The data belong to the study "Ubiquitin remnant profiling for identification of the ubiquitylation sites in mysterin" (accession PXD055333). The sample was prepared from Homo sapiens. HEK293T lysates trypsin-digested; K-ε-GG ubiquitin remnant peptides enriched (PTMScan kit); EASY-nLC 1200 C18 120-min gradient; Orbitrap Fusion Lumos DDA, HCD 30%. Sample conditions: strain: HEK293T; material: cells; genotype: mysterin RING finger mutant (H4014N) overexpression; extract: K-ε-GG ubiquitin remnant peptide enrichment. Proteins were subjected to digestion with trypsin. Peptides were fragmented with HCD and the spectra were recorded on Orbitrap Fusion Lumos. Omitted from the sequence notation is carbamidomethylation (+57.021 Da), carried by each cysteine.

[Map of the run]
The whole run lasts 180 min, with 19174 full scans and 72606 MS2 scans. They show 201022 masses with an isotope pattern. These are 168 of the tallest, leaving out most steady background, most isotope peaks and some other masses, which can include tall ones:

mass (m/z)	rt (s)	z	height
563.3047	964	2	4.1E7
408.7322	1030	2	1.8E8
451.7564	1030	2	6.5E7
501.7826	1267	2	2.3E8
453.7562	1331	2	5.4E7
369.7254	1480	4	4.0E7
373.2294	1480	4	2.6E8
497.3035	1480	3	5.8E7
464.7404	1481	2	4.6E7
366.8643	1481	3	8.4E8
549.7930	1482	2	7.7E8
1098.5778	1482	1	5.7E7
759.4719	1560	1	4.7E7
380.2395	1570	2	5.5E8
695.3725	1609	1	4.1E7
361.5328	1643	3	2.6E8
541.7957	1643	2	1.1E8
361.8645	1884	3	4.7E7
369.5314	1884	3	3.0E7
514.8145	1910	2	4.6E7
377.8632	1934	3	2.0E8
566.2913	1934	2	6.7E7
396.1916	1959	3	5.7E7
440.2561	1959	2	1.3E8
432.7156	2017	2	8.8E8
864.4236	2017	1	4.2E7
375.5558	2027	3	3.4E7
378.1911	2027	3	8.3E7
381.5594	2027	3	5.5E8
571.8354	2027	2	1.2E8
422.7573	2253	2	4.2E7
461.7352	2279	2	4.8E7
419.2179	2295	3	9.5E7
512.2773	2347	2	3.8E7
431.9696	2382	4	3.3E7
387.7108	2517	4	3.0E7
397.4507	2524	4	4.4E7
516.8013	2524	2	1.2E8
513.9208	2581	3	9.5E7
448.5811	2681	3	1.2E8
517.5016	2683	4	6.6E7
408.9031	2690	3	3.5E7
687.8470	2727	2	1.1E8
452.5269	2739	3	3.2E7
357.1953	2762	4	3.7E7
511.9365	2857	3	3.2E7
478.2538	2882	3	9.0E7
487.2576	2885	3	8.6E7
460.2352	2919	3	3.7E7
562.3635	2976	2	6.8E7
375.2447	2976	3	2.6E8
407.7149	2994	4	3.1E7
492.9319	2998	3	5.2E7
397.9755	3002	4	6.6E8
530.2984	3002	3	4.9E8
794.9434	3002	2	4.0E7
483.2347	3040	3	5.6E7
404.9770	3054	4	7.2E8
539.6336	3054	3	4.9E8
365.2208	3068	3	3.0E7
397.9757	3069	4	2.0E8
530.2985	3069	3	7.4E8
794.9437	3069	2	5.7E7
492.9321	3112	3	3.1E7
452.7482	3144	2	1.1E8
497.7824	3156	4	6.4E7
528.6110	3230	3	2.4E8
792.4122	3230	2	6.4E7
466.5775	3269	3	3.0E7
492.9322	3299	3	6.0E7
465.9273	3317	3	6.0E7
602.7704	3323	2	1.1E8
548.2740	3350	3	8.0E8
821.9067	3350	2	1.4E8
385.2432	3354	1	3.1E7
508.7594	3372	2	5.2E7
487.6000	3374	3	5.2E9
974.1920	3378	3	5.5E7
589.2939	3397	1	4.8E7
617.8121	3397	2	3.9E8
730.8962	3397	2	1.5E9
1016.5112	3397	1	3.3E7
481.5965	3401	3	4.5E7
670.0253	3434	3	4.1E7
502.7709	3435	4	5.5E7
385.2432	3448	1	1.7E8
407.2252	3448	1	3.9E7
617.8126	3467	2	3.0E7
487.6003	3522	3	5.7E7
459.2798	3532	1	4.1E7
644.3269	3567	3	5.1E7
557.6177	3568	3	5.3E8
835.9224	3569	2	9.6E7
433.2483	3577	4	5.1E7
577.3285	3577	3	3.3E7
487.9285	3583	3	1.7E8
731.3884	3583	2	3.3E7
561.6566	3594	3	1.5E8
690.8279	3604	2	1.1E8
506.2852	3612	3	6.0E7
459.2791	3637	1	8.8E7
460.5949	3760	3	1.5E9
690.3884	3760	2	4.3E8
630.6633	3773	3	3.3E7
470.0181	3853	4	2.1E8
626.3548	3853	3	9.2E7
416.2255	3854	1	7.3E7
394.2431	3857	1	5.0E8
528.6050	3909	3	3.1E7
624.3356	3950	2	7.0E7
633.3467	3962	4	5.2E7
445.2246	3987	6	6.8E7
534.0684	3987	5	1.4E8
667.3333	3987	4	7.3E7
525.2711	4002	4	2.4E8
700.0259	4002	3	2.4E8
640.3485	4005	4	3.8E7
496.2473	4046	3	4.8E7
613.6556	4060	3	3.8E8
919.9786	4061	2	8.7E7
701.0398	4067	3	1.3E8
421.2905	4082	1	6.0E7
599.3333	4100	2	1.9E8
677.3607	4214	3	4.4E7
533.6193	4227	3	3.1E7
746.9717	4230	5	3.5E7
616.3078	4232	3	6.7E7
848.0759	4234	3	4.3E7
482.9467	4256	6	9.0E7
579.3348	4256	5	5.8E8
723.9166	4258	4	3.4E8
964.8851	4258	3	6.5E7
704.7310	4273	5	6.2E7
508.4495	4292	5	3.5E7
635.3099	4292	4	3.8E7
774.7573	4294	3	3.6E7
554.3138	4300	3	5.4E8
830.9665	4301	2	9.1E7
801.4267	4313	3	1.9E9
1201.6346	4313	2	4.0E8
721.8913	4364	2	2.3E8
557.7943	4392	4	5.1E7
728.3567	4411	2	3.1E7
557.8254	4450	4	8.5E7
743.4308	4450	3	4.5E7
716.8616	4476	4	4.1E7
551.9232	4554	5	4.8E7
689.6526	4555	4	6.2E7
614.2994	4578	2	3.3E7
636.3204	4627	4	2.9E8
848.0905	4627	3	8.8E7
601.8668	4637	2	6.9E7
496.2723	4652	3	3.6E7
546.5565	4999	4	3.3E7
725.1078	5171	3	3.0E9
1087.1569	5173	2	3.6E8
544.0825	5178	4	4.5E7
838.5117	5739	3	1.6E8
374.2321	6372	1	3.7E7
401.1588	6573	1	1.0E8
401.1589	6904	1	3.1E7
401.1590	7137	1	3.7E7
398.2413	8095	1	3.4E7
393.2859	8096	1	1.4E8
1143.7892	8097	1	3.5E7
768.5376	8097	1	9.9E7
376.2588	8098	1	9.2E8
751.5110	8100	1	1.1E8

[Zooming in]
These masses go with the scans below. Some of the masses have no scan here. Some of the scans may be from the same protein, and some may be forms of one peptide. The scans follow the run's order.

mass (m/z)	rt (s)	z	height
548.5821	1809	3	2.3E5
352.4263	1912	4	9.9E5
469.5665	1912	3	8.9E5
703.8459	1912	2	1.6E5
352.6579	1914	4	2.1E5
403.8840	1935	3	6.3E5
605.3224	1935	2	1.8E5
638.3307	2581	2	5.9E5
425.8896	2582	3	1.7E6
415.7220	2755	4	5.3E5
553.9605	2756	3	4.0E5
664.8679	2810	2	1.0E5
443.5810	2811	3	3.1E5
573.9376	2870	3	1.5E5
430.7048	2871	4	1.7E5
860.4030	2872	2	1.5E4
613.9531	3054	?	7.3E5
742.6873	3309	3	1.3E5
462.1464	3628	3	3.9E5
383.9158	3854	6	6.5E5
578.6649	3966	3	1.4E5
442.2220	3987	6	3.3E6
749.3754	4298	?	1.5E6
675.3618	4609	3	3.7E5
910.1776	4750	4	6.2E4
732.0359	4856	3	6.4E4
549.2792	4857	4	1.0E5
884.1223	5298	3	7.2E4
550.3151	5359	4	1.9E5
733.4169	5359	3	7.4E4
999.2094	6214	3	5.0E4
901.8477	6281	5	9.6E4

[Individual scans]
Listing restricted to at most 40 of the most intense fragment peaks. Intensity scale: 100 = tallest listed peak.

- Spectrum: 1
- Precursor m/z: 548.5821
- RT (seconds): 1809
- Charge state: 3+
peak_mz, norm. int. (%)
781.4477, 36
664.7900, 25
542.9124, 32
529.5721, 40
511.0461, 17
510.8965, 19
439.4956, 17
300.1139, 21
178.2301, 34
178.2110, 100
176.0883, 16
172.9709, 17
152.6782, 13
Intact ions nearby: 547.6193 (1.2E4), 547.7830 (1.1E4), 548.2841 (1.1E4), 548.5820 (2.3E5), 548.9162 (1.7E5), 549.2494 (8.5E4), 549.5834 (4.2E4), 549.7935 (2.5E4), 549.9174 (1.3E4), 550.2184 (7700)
Candidate peptides: not identified

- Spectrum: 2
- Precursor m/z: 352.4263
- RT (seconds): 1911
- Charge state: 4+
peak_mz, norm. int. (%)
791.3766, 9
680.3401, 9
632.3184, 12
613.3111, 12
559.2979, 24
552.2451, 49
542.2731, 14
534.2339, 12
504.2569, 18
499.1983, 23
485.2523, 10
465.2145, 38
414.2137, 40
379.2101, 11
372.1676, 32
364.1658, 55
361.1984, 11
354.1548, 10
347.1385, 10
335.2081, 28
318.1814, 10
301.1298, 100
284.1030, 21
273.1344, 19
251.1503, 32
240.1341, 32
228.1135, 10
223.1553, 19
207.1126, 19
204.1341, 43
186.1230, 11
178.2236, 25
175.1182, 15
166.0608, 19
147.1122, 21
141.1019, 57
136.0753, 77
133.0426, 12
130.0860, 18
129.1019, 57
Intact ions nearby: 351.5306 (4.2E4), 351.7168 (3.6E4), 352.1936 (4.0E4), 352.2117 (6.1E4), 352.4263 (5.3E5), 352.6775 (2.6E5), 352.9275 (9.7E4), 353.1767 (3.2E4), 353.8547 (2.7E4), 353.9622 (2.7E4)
Candidate peptides:
1) AYHLQK(+114.04)STCGK (confidence 99%)
Protein: Large ribosomal subunit protein eL37 (RPL37, P61927)
Annotated peaks:
imm(Y)	136.0753
y1-H2O	129.1019
y3	364.1658
y5	552.2451
y2	204.1341
internal YHL	414.2137
y4	465.2145
b3	372.1676
y1	147.1122
a2	207.1126
y1-NH3	130.0860
internal YHLQ	542.2731
imm(C(cam))	133.0426
b5	613.3111
y5-H2O	534.2339
y2-H2O	186.1230
internal HLQ	379.2101
b3-H2O	354.1548
b4	485.2523
y3-NH3	347.1385

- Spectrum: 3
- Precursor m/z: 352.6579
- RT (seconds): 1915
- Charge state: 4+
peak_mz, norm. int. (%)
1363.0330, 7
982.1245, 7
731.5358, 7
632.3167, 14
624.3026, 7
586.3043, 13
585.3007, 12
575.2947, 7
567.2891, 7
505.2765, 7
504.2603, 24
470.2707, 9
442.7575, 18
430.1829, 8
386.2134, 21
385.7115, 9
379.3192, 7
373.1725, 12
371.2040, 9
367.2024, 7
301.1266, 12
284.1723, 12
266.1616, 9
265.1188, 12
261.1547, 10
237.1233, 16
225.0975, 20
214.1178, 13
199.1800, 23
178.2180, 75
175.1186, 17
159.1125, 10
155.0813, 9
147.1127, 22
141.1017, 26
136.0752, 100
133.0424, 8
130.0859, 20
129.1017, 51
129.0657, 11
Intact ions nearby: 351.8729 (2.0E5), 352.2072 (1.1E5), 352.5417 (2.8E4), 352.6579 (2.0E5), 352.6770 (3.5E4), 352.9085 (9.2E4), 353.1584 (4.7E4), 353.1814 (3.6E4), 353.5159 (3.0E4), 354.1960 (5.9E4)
Candidate peptides: not identified

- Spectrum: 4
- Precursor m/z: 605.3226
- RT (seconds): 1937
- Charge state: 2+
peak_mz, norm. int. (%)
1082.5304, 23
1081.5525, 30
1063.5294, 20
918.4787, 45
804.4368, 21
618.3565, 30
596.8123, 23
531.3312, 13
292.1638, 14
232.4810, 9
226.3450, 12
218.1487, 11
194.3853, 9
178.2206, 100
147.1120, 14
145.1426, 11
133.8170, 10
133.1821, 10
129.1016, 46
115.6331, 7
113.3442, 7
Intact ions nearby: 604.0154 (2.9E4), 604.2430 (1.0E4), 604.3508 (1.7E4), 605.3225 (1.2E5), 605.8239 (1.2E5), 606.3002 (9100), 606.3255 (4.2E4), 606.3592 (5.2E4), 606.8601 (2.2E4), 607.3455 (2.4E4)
Candidate peptides:
1) KYNWSAK(+114.04)AK (confidence 99%)
Protein: Large ribosomal subunit protein eL37 (RPL37, P61927)
Annotated peaks:
y1-H2O	129.1016
y7	918.4787
y5	618.3565
y8	1081.5525
parent-NH3^2	596.8123
y6	804.4368
b8	1063.5294
b2	292.1638
y1	147.1120
y4	531.3312
y2	218.1487

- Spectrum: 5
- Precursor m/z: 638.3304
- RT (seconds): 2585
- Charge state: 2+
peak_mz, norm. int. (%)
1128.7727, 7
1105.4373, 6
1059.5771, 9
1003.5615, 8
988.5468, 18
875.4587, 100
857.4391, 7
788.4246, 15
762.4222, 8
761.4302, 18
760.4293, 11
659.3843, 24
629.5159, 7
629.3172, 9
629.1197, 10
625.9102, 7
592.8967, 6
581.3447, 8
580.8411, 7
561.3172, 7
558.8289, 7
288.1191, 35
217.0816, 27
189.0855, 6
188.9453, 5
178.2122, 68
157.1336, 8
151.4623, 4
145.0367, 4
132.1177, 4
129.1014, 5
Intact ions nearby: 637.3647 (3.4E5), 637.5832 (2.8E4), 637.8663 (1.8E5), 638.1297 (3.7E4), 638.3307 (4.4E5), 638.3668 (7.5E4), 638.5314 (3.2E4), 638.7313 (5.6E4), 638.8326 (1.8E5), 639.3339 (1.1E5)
Candidate peptides:
1) TDAISEEK(+114.04)LR (confidence 99%)
Protein: Small COPII coat GTPase SAR1A (SAR1A, Q9NR31)
Annotated peaks:
y6	875.4587
b3	288.1191
b2	217.0816
y4	659.3843
y7	988.5468
y5	788.4246
parent-H2O^2	629.3172
y8	1059.5771
y6-H2O	857.4391
a2	189.0855

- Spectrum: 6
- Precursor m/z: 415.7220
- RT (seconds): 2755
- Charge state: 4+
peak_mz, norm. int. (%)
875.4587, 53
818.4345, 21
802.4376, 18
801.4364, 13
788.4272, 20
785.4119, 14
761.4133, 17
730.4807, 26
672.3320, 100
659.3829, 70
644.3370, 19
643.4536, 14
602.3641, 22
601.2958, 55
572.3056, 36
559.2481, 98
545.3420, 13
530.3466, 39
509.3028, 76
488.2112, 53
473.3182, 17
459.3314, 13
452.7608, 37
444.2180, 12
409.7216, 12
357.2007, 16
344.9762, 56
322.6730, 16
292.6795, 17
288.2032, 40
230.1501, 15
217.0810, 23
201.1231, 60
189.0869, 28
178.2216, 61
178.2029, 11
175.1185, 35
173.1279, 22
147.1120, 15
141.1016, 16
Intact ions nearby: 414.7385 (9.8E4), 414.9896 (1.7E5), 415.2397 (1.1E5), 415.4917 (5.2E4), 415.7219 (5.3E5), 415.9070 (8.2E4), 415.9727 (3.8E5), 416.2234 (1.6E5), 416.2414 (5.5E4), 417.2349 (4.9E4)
Relative to scan 5, this peptide measures about 384.21 Da heavier. Shared peaks include that scan's y4, y5 and y6. Shifted by that mass: scan 5's b2 to 601.2958 (b5 here), b3 to 672.3320 (b6 here).
Candidate peptides:
1) IDRTDAISEEK(+114.04)LR (confidence 99%)
Protein: Small COPII coat GTPase SAR1A (SAR1A, Q9NR31)
Annotated peaks:
b6	672.3320
y4	659.3829
a2	201.1231
b5	601.2958
internal DRTD	488.2112
y6	875.4587
y2	288.2032
y3	530.3466
y1	175.1185
y5	788.4272
a6	644.3370
b7	785.4119
internal RTDA	444.2180

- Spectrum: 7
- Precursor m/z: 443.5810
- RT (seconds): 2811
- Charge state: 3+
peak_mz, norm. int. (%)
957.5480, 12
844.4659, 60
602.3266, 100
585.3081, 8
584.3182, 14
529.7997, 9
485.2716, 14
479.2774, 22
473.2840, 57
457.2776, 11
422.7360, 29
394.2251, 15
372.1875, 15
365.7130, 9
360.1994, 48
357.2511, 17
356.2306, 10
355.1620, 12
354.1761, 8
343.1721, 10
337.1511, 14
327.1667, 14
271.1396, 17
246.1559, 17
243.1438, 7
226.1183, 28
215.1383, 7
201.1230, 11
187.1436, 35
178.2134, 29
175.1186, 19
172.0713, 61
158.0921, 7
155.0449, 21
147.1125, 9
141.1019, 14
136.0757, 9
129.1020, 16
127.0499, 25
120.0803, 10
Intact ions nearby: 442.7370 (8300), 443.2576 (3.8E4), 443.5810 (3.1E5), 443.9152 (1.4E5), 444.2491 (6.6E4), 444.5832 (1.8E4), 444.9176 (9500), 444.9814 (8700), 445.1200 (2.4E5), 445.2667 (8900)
Candidate peptides:
1) GNVTLK(+114.04)ELNAR (confidence 99%)
Protein: Small COPII coat GTPase SAR1A (SAR1A, Q9NR31)
Annotated peaks:
y5	602.3266
b2	172.0713
y6	844.4659
y4	473.2840
y3	360.1994
internal TL-CO	187.1436
y6^2	422.7360
y7^2	479.2774
b2-NH3	155.0449
y1	175.1186
b3	271.1396
y2	246.1559
b4	372.1875
y5-H2O	584.3182
b5	485.2716
b4-NH3	355.1620
y7	957.5480
internal VT	201.1230
a5	457.2776
internal LK(+114.04)	356.2306
y3-NH3	343.1721
y8^2	529.7997
b4-H2O	354.1761
internal TL	215.1383
y1-NH3	158.0921
a3	243.1438

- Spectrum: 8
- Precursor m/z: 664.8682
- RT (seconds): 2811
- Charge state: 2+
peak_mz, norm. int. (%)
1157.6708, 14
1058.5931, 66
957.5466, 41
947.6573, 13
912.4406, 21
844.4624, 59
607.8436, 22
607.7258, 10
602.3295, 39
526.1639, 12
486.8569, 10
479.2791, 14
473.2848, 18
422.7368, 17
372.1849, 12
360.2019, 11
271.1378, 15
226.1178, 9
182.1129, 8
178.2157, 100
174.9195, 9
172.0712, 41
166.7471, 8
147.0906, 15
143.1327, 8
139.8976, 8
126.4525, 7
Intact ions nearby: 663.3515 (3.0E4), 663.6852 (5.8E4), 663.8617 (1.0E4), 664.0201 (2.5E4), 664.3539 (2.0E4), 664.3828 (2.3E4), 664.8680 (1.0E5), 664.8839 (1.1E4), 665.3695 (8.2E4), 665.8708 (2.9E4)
Same neutral mass as scan 7, at another charge and at about the same time. Recurring here: scan 7's b4, y3, y4, y5, y6, y6^2, y7 and y7^2.
Candidate peptides:
1) GNVTLK(+114.04)ELNAR (confidence 99%)
Protein: Small COPII coat GTPase SAR1A (SAR1A, Q9NR31)
Annotated peaks:
y8	1058.5931
y6	844.4624
y7	957.5466
b2	172.0712
y5	602.3295
y4	473.2848
y6^2	422.7368
b3	271.1378
y7^2	479.2791
y9	1157.6708
b4	372.1849
y3	360.2019

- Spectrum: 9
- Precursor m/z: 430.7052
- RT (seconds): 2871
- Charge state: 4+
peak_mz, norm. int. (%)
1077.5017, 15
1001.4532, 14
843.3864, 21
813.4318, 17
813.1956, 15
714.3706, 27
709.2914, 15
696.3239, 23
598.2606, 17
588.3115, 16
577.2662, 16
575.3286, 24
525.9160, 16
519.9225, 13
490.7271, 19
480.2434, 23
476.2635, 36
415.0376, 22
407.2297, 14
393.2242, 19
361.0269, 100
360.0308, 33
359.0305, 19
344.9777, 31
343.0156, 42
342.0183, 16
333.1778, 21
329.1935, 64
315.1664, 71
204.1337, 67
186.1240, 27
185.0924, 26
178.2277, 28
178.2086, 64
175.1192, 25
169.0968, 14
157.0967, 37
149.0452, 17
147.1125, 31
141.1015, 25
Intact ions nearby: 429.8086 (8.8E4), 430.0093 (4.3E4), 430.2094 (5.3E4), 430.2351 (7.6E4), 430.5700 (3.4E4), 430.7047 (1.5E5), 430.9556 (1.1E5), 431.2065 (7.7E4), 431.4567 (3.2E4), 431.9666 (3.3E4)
Candidate peptides:
1) SPSK(+114.04)EPHFTDFEGK (confidence 99%)
Protein: Sodium-coupled neutral amino acid transporter 3 (SLC38A3, Q99624)
Annotated peaks:
y3-H2O	315.1664
y2	204.1337
a2	157.0967
y1	147.1125
y2-H2O	186.1240
b2	185.0924
y4	480.2434
y6	696.3239
y7	843.3864
y3	333.1778
y8^2	490.7271
internal PHFTD	598.2606
y5-H2O	577.2662
y9	1077.5017

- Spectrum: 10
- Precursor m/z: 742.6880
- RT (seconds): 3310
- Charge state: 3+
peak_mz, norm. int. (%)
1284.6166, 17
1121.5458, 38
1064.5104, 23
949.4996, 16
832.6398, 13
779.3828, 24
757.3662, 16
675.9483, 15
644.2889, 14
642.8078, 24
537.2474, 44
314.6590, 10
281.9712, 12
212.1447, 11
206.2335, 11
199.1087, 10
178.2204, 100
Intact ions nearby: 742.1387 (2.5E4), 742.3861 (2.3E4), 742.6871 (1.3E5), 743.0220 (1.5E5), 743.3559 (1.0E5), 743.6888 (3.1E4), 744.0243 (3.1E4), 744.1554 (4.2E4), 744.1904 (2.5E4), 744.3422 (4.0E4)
Candidate peptides:
1) ELRETNAQMSRM(+15.99)TEELSGK (confidence 30%)
2) ELRETNAQM(+15.99)SRMTEELSGK (confidence 30%)
Protein: Trafficking kinesin-binding protein 2 (TRAK2, O60296), if the peptide is right
Annotated peaks, taking the likeliest candidate:
b9^2	537.2474
y11^2	642.8078
y11	1284.6166

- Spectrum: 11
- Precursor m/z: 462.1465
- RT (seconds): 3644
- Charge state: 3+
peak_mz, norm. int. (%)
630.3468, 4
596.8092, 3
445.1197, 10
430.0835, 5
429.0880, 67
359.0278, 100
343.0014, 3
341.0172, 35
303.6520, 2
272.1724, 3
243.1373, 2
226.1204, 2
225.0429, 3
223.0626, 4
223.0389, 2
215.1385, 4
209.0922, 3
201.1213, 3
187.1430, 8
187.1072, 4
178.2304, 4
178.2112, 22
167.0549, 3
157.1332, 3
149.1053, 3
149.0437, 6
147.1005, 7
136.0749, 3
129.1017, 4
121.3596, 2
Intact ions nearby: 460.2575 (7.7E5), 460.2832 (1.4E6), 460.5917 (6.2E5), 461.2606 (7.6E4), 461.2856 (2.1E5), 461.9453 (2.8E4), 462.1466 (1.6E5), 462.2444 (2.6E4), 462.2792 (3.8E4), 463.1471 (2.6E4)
Candidate peptides: not identified

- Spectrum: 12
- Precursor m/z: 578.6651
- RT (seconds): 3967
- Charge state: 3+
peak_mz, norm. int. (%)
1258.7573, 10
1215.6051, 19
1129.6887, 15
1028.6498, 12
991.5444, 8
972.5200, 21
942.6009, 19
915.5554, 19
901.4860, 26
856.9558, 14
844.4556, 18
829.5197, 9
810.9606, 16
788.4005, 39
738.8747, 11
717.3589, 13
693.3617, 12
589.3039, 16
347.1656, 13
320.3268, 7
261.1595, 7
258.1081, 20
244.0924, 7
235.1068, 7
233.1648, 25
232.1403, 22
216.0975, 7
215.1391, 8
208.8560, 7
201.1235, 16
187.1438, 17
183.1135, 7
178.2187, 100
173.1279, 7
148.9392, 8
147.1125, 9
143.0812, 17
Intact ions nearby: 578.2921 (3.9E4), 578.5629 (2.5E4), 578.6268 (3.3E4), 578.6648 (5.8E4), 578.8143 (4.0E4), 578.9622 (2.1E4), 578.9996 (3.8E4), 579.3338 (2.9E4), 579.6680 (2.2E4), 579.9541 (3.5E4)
Candidate peptides:
1) IFSQETLTK(+114.04)AQILK (confidence 98%)
Protein: Prenylcysteine oxidase 1 (PCYOX1, Q9UHG3)
Annotated peaks:
a2	233.1648
y7	915.5554
y3^2	187.1438
y13^2	810.9606
y9	1129.6887
y8	1028.6498
y10	1258.7573
y1	147.1125
b2	261.1595

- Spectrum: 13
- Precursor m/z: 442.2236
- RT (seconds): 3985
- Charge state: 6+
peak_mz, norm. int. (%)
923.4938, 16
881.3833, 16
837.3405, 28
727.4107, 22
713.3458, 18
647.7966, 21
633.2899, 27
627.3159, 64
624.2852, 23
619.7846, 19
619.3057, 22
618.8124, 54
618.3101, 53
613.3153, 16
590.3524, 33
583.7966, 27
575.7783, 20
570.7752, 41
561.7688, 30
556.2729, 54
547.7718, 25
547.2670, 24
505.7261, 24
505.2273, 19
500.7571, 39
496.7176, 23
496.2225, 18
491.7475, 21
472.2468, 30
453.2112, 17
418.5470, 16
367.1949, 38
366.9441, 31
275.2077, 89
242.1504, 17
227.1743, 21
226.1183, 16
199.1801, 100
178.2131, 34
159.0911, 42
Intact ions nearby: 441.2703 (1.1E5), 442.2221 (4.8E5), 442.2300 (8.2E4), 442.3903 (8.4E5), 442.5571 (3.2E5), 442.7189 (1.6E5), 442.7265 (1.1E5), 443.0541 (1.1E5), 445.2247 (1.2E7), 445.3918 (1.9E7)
Candidate peptides:
1) (+42.01)-RAPM(+15.99)LQK(+114.04)QQAPRMDTPPPEER (confidence 30%)
2) (+42.01)-RAPMLQK(+114.04)QQAPRM(+15.99)DTPPPEER (confidence 15%)
Protein: Coiled-coil domain-containing protein 89 (CCDC89, Q8N998), if the peptide is right
Annotated peaks, taking the likeliest candidate:
b5	627.3159
b9-NH3^2	618.8124
b9-H2O^2	618.3101
b9^3	418.5470

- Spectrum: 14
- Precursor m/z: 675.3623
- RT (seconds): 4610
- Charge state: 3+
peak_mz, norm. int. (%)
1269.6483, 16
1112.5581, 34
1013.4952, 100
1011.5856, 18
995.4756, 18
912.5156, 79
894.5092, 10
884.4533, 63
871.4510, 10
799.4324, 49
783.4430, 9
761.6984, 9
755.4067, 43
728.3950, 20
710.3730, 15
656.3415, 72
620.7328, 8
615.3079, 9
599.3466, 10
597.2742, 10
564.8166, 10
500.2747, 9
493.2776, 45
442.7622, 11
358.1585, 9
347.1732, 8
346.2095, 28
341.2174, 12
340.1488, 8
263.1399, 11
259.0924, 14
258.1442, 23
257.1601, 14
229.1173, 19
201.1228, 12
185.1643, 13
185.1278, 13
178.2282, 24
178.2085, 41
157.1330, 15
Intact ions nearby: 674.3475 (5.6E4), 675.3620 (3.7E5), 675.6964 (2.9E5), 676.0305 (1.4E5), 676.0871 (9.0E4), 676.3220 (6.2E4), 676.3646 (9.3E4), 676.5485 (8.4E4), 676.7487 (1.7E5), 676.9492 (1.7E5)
Candidate peptides:
1) IAEK(+114.04)TAALVEEVYFAQK (confidence 99%)
Protein: Mirror-image polydactyly gene 1 protein (MIPOL1, Q8TD10)
Annotated peaks:
y8	1013.4952
b8	912.5156
y5	656.3415
y7	884.4533
b7	799.4324
y4	493.2776
y6	755.4067
y9	1112.5581
y3	346.2095
y2-NH3	258.1442
b6	728.3950
internal VE	229.1173
b9	1011.5856
y8-H2O	995.4756
a2	157.1330
internal EE	259.0924
y2-H2O	257.1601
b2	185.1278
internal VE-CO	201.1228
internal VY	263.1399
b8-H2O	894.5092
internal VEE	358.1585
internal VEE-H2O	340.1488
internal FAQ	347.1732

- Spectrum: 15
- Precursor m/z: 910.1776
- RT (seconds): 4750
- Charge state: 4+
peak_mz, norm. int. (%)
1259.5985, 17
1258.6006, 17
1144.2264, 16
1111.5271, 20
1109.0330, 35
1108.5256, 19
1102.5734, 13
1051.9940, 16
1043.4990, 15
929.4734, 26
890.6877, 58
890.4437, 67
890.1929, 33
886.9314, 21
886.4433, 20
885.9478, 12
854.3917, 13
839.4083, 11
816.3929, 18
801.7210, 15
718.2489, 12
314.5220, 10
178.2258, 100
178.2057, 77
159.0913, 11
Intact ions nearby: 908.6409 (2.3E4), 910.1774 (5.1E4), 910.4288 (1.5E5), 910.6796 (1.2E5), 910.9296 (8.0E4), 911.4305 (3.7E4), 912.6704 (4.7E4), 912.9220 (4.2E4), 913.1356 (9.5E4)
Candidate peptides: unknown

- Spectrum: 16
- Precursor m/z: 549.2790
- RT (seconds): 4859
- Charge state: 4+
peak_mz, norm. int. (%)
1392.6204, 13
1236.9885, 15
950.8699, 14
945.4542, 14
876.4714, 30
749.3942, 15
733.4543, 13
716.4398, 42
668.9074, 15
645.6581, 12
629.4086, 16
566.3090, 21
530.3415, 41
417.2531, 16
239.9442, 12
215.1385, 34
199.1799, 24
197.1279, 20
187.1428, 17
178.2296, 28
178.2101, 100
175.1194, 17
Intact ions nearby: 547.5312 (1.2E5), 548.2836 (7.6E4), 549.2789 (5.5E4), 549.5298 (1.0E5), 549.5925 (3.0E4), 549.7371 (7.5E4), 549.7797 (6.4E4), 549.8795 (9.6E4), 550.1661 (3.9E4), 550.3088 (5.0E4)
Candidate peptides:
1) ELNARPMEVFMCSVLK(+114.04)R (confidence 90%)
Protein: Small COPII coat GTPase SAR1A (SAR1A, Q9NR31)
Annotated peaks:
y5	716.4398
y3	530.3415
a2	215.1385
y6	876.4714
b5-H2O	566.3090
y1	175.1194
y2	417.2531
y4	629.4086

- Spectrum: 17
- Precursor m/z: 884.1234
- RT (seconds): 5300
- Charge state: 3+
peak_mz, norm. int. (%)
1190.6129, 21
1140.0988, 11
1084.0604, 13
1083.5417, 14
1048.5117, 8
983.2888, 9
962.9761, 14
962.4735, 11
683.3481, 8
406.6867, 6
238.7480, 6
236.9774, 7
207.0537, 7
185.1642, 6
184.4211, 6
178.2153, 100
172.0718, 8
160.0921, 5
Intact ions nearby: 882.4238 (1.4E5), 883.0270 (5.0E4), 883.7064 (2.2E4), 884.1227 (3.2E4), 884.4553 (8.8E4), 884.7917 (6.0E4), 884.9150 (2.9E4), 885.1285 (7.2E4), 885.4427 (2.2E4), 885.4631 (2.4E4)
Against scan 8, this peptide measures about 1321.63 Da heavier. The peaks in common include scan 8's b2. Moved by the same mass, divided by the ion's charge: scan 8's y6^2 to 1083.5417 (y17^2 here), y7^2 to 1140.0988 (y18^2 here).
Candidate peptides:
1) GNVTLK(+114.04)ELNARPMEVFMCSVLK (confidence 60%)
Protein: Small COPII coat GTPase SAR1A (SAR1A, Q9NR31), if the peptide is right
Annotated peaks:
y19^2	1190.6129
y16^2 iso1	962.9761
y17^2	1083.5417
y18^2	1140.0988
y16^2	962.4735
b2	172.0718

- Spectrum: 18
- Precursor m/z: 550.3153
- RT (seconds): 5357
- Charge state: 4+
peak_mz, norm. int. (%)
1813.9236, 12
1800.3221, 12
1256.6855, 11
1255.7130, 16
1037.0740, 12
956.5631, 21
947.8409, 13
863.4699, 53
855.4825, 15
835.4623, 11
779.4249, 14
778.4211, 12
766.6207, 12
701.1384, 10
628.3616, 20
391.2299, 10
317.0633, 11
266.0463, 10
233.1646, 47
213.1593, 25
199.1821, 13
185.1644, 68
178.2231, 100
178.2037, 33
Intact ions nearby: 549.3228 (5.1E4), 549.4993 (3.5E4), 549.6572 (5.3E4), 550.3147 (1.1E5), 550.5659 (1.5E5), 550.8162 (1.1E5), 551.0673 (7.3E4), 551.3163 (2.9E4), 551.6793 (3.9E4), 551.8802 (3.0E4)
Candidate peptides:
1) LVFLGLDNAGK(+114.04)TTLLHMLK (confidence 90%)
Protein: Small COPII coat GTPase SAR1A (SAR1A, Q9NR31) (or a close relative)
Annotated peaks:
a2	185.1644
y15^2	863.4699
b2	213.1593
y8	956.5631
y10^2	628.3616
y10	1255.7130
b14^2	779.4249
y13^2	778.4211
y3	391.2299

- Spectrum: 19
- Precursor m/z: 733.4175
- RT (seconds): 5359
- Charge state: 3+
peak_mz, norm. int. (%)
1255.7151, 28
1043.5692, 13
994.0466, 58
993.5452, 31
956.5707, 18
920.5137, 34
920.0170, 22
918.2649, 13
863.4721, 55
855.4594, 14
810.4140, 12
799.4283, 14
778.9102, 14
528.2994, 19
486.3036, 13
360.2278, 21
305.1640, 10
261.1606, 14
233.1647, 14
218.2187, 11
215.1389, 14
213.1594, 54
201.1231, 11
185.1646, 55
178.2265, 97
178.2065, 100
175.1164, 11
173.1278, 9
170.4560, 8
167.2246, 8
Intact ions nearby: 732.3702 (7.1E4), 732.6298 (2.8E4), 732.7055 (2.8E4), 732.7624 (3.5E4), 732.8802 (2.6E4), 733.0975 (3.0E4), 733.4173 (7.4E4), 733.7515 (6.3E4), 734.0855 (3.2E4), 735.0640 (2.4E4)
Same neutral mass as scan 18, at another charge and at about the same time. Recurring here: scan 18's b2, y8, y10 and y15^2.
Candidate peptides:
1) LVFLGLDNAGK(+114.04)TTLLHMLK (confidence 90%)
Protein: Small COPII coat GTPase SAR1A (SAR1A, Q9NR31) (or a close relative)
Annotated peaks:
y17^2 iso1	994.0466
y15^2	863.4721
a2	185.1646
b2	213.1594
y16^2 iso1	920.5137
y17^2	993.5452
y10	1255.7151
y16^2	920.0170
b3	360.2278
y4	528.2994
y8	956.5707
b8-NH3	855.4594

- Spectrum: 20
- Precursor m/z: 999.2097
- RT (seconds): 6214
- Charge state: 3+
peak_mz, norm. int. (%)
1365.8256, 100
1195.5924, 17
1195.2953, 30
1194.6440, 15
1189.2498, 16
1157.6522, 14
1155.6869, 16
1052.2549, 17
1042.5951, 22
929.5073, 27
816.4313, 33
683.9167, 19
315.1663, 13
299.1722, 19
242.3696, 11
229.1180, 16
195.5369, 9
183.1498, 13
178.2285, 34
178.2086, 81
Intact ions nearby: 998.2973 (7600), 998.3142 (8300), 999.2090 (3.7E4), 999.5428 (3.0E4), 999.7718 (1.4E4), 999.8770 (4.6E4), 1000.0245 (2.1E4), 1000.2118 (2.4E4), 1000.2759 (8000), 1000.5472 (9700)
Candidate peptides:
1) VELNALMTDETISNVPILILGNK(+114.04)IDR (confidence 60%)
Protein: Small COPII coat GTPase SAR1A (SAR1A, Q9NR31), if the peptide is right
Annotated peaks:
y11	1365.8256
y6	816.4313
y7	929.5073
y8	1042.5951
internal LNA	299.1722
y9	1155.6869
b2	229.1180
internal ISN	315.1663

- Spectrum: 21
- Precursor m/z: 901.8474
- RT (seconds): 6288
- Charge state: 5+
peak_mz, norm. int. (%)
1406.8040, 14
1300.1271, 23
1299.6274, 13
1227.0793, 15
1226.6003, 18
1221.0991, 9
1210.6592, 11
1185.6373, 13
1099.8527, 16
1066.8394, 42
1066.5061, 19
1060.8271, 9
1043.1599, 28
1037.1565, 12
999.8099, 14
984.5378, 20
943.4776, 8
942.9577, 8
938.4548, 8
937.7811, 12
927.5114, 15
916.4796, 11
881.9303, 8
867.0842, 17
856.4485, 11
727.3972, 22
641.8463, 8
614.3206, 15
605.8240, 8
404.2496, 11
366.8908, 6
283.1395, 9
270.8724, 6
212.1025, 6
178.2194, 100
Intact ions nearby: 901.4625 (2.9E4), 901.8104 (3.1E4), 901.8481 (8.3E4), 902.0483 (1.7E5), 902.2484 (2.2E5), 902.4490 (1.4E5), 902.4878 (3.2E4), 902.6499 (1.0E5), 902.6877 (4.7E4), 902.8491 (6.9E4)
Candidate peptides: no peptide assigned

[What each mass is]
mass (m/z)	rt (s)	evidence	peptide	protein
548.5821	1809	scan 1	unknown	-
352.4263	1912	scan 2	AYHLQK(+114.04)STCGK	RPL37
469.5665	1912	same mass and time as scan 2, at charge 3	AYHLQK(+114.04)STCGK	RPL37
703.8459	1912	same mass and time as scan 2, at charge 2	AYHLQK(+114.04)STCGK	RPL37
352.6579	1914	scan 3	unknown	-
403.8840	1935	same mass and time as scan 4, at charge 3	KYNWSAK(+114.04)AK	RPL37
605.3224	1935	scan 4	KYNWSAK(+114.04)AK	RPL37
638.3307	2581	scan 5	TDAISEEK(+114.04)LR	SAR1A
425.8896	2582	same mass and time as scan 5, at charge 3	TDAISEEK(+114.04)LR	SAR1A
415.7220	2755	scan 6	IDRTDAISEEK(+114.04)LR	SAR1A
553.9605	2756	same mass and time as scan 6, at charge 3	IDRTDAISEEK(+114.04)LR	SAR1A
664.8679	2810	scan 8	GNVTLK(+114.04)ELNAR	SAR1A
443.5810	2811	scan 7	GNVTLK(+114.04)ELNAR	SAR1A
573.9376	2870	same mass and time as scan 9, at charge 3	SPSK(+114.04)EPHFTDFEGK	SLC38A3
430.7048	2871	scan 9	SPSK(+114.04)EPHFTDFEGK	SLC38A3
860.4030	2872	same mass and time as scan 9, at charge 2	SPSK(+114.04)EPHFTDFEGK	SLC38A3
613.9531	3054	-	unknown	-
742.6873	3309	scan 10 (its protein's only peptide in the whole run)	ELRETNAQMSRM(+15.99)TEELSGK (only a guess)	TRAK2, if the peptide is right (rests on one peptide)
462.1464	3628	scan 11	unknown	-
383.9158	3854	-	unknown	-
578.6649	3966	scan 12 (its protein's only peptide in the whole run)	IFSQETLTK(+114.04)AQILK	PCYOX1 (rests on one peptide)
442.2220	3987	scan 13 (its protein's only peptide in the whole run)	(+42.01)-RAPM(+15.99)LQK(+114.04)QQAPRMDTPPPEER (only a guess)	CCDC89, if the peptide is right (rests on one peptide)
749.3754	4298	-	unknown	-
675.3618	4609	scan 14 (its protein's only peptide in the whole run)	IAEK(+114.04)TAALVEEVYFAQK	MIPOL1 (rests on one peptide)
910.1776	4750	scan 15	unknown	-
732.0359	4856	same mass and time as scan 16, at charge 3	ELNARPMEVFMCSVLK(+114.04)R	SAR1A
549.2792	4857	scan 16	ELNARPMEVFMCSVLK(+114.04)R	SAR1A
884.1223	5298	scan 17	GNVTLK(+114.04)ELNARPMEVFMCSVLK (uncertain)	SAR1A, if the peptide is right
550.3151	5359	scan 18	LVFLGLDNAGK(+114.04)TTLLHMLK	SAR1A (or a close relative)
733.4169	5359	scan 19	LVFLGLDNAGK(+114.04)TTLLHMLK	SAR1A (or a close relative)
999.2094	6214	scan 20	VELNALMTDETISNVPILILGNK(+114.04)IDR (uncertain)	SAR1A, if the peptide is right
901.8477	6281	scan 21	unknown	-

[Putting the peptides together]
- Scans 2 and 4: 2 peptides of Large ribosomal subunit protein eL37 (RPL37, P61927). These scans cover residues 26-36 and 46-54 of its 97 residues.
- Scans 5, 6, 7, 8, 16, 18 and 19: 5 peptides of Small COPII coat GTPase SAR1A (SAR1A, Q9NR31). These scans cover residues 28-46, 136-148 and 161-183 of its 198 residues. 1 of the peptides could also come from a close relative. Scans 17 and 20 may belong here too.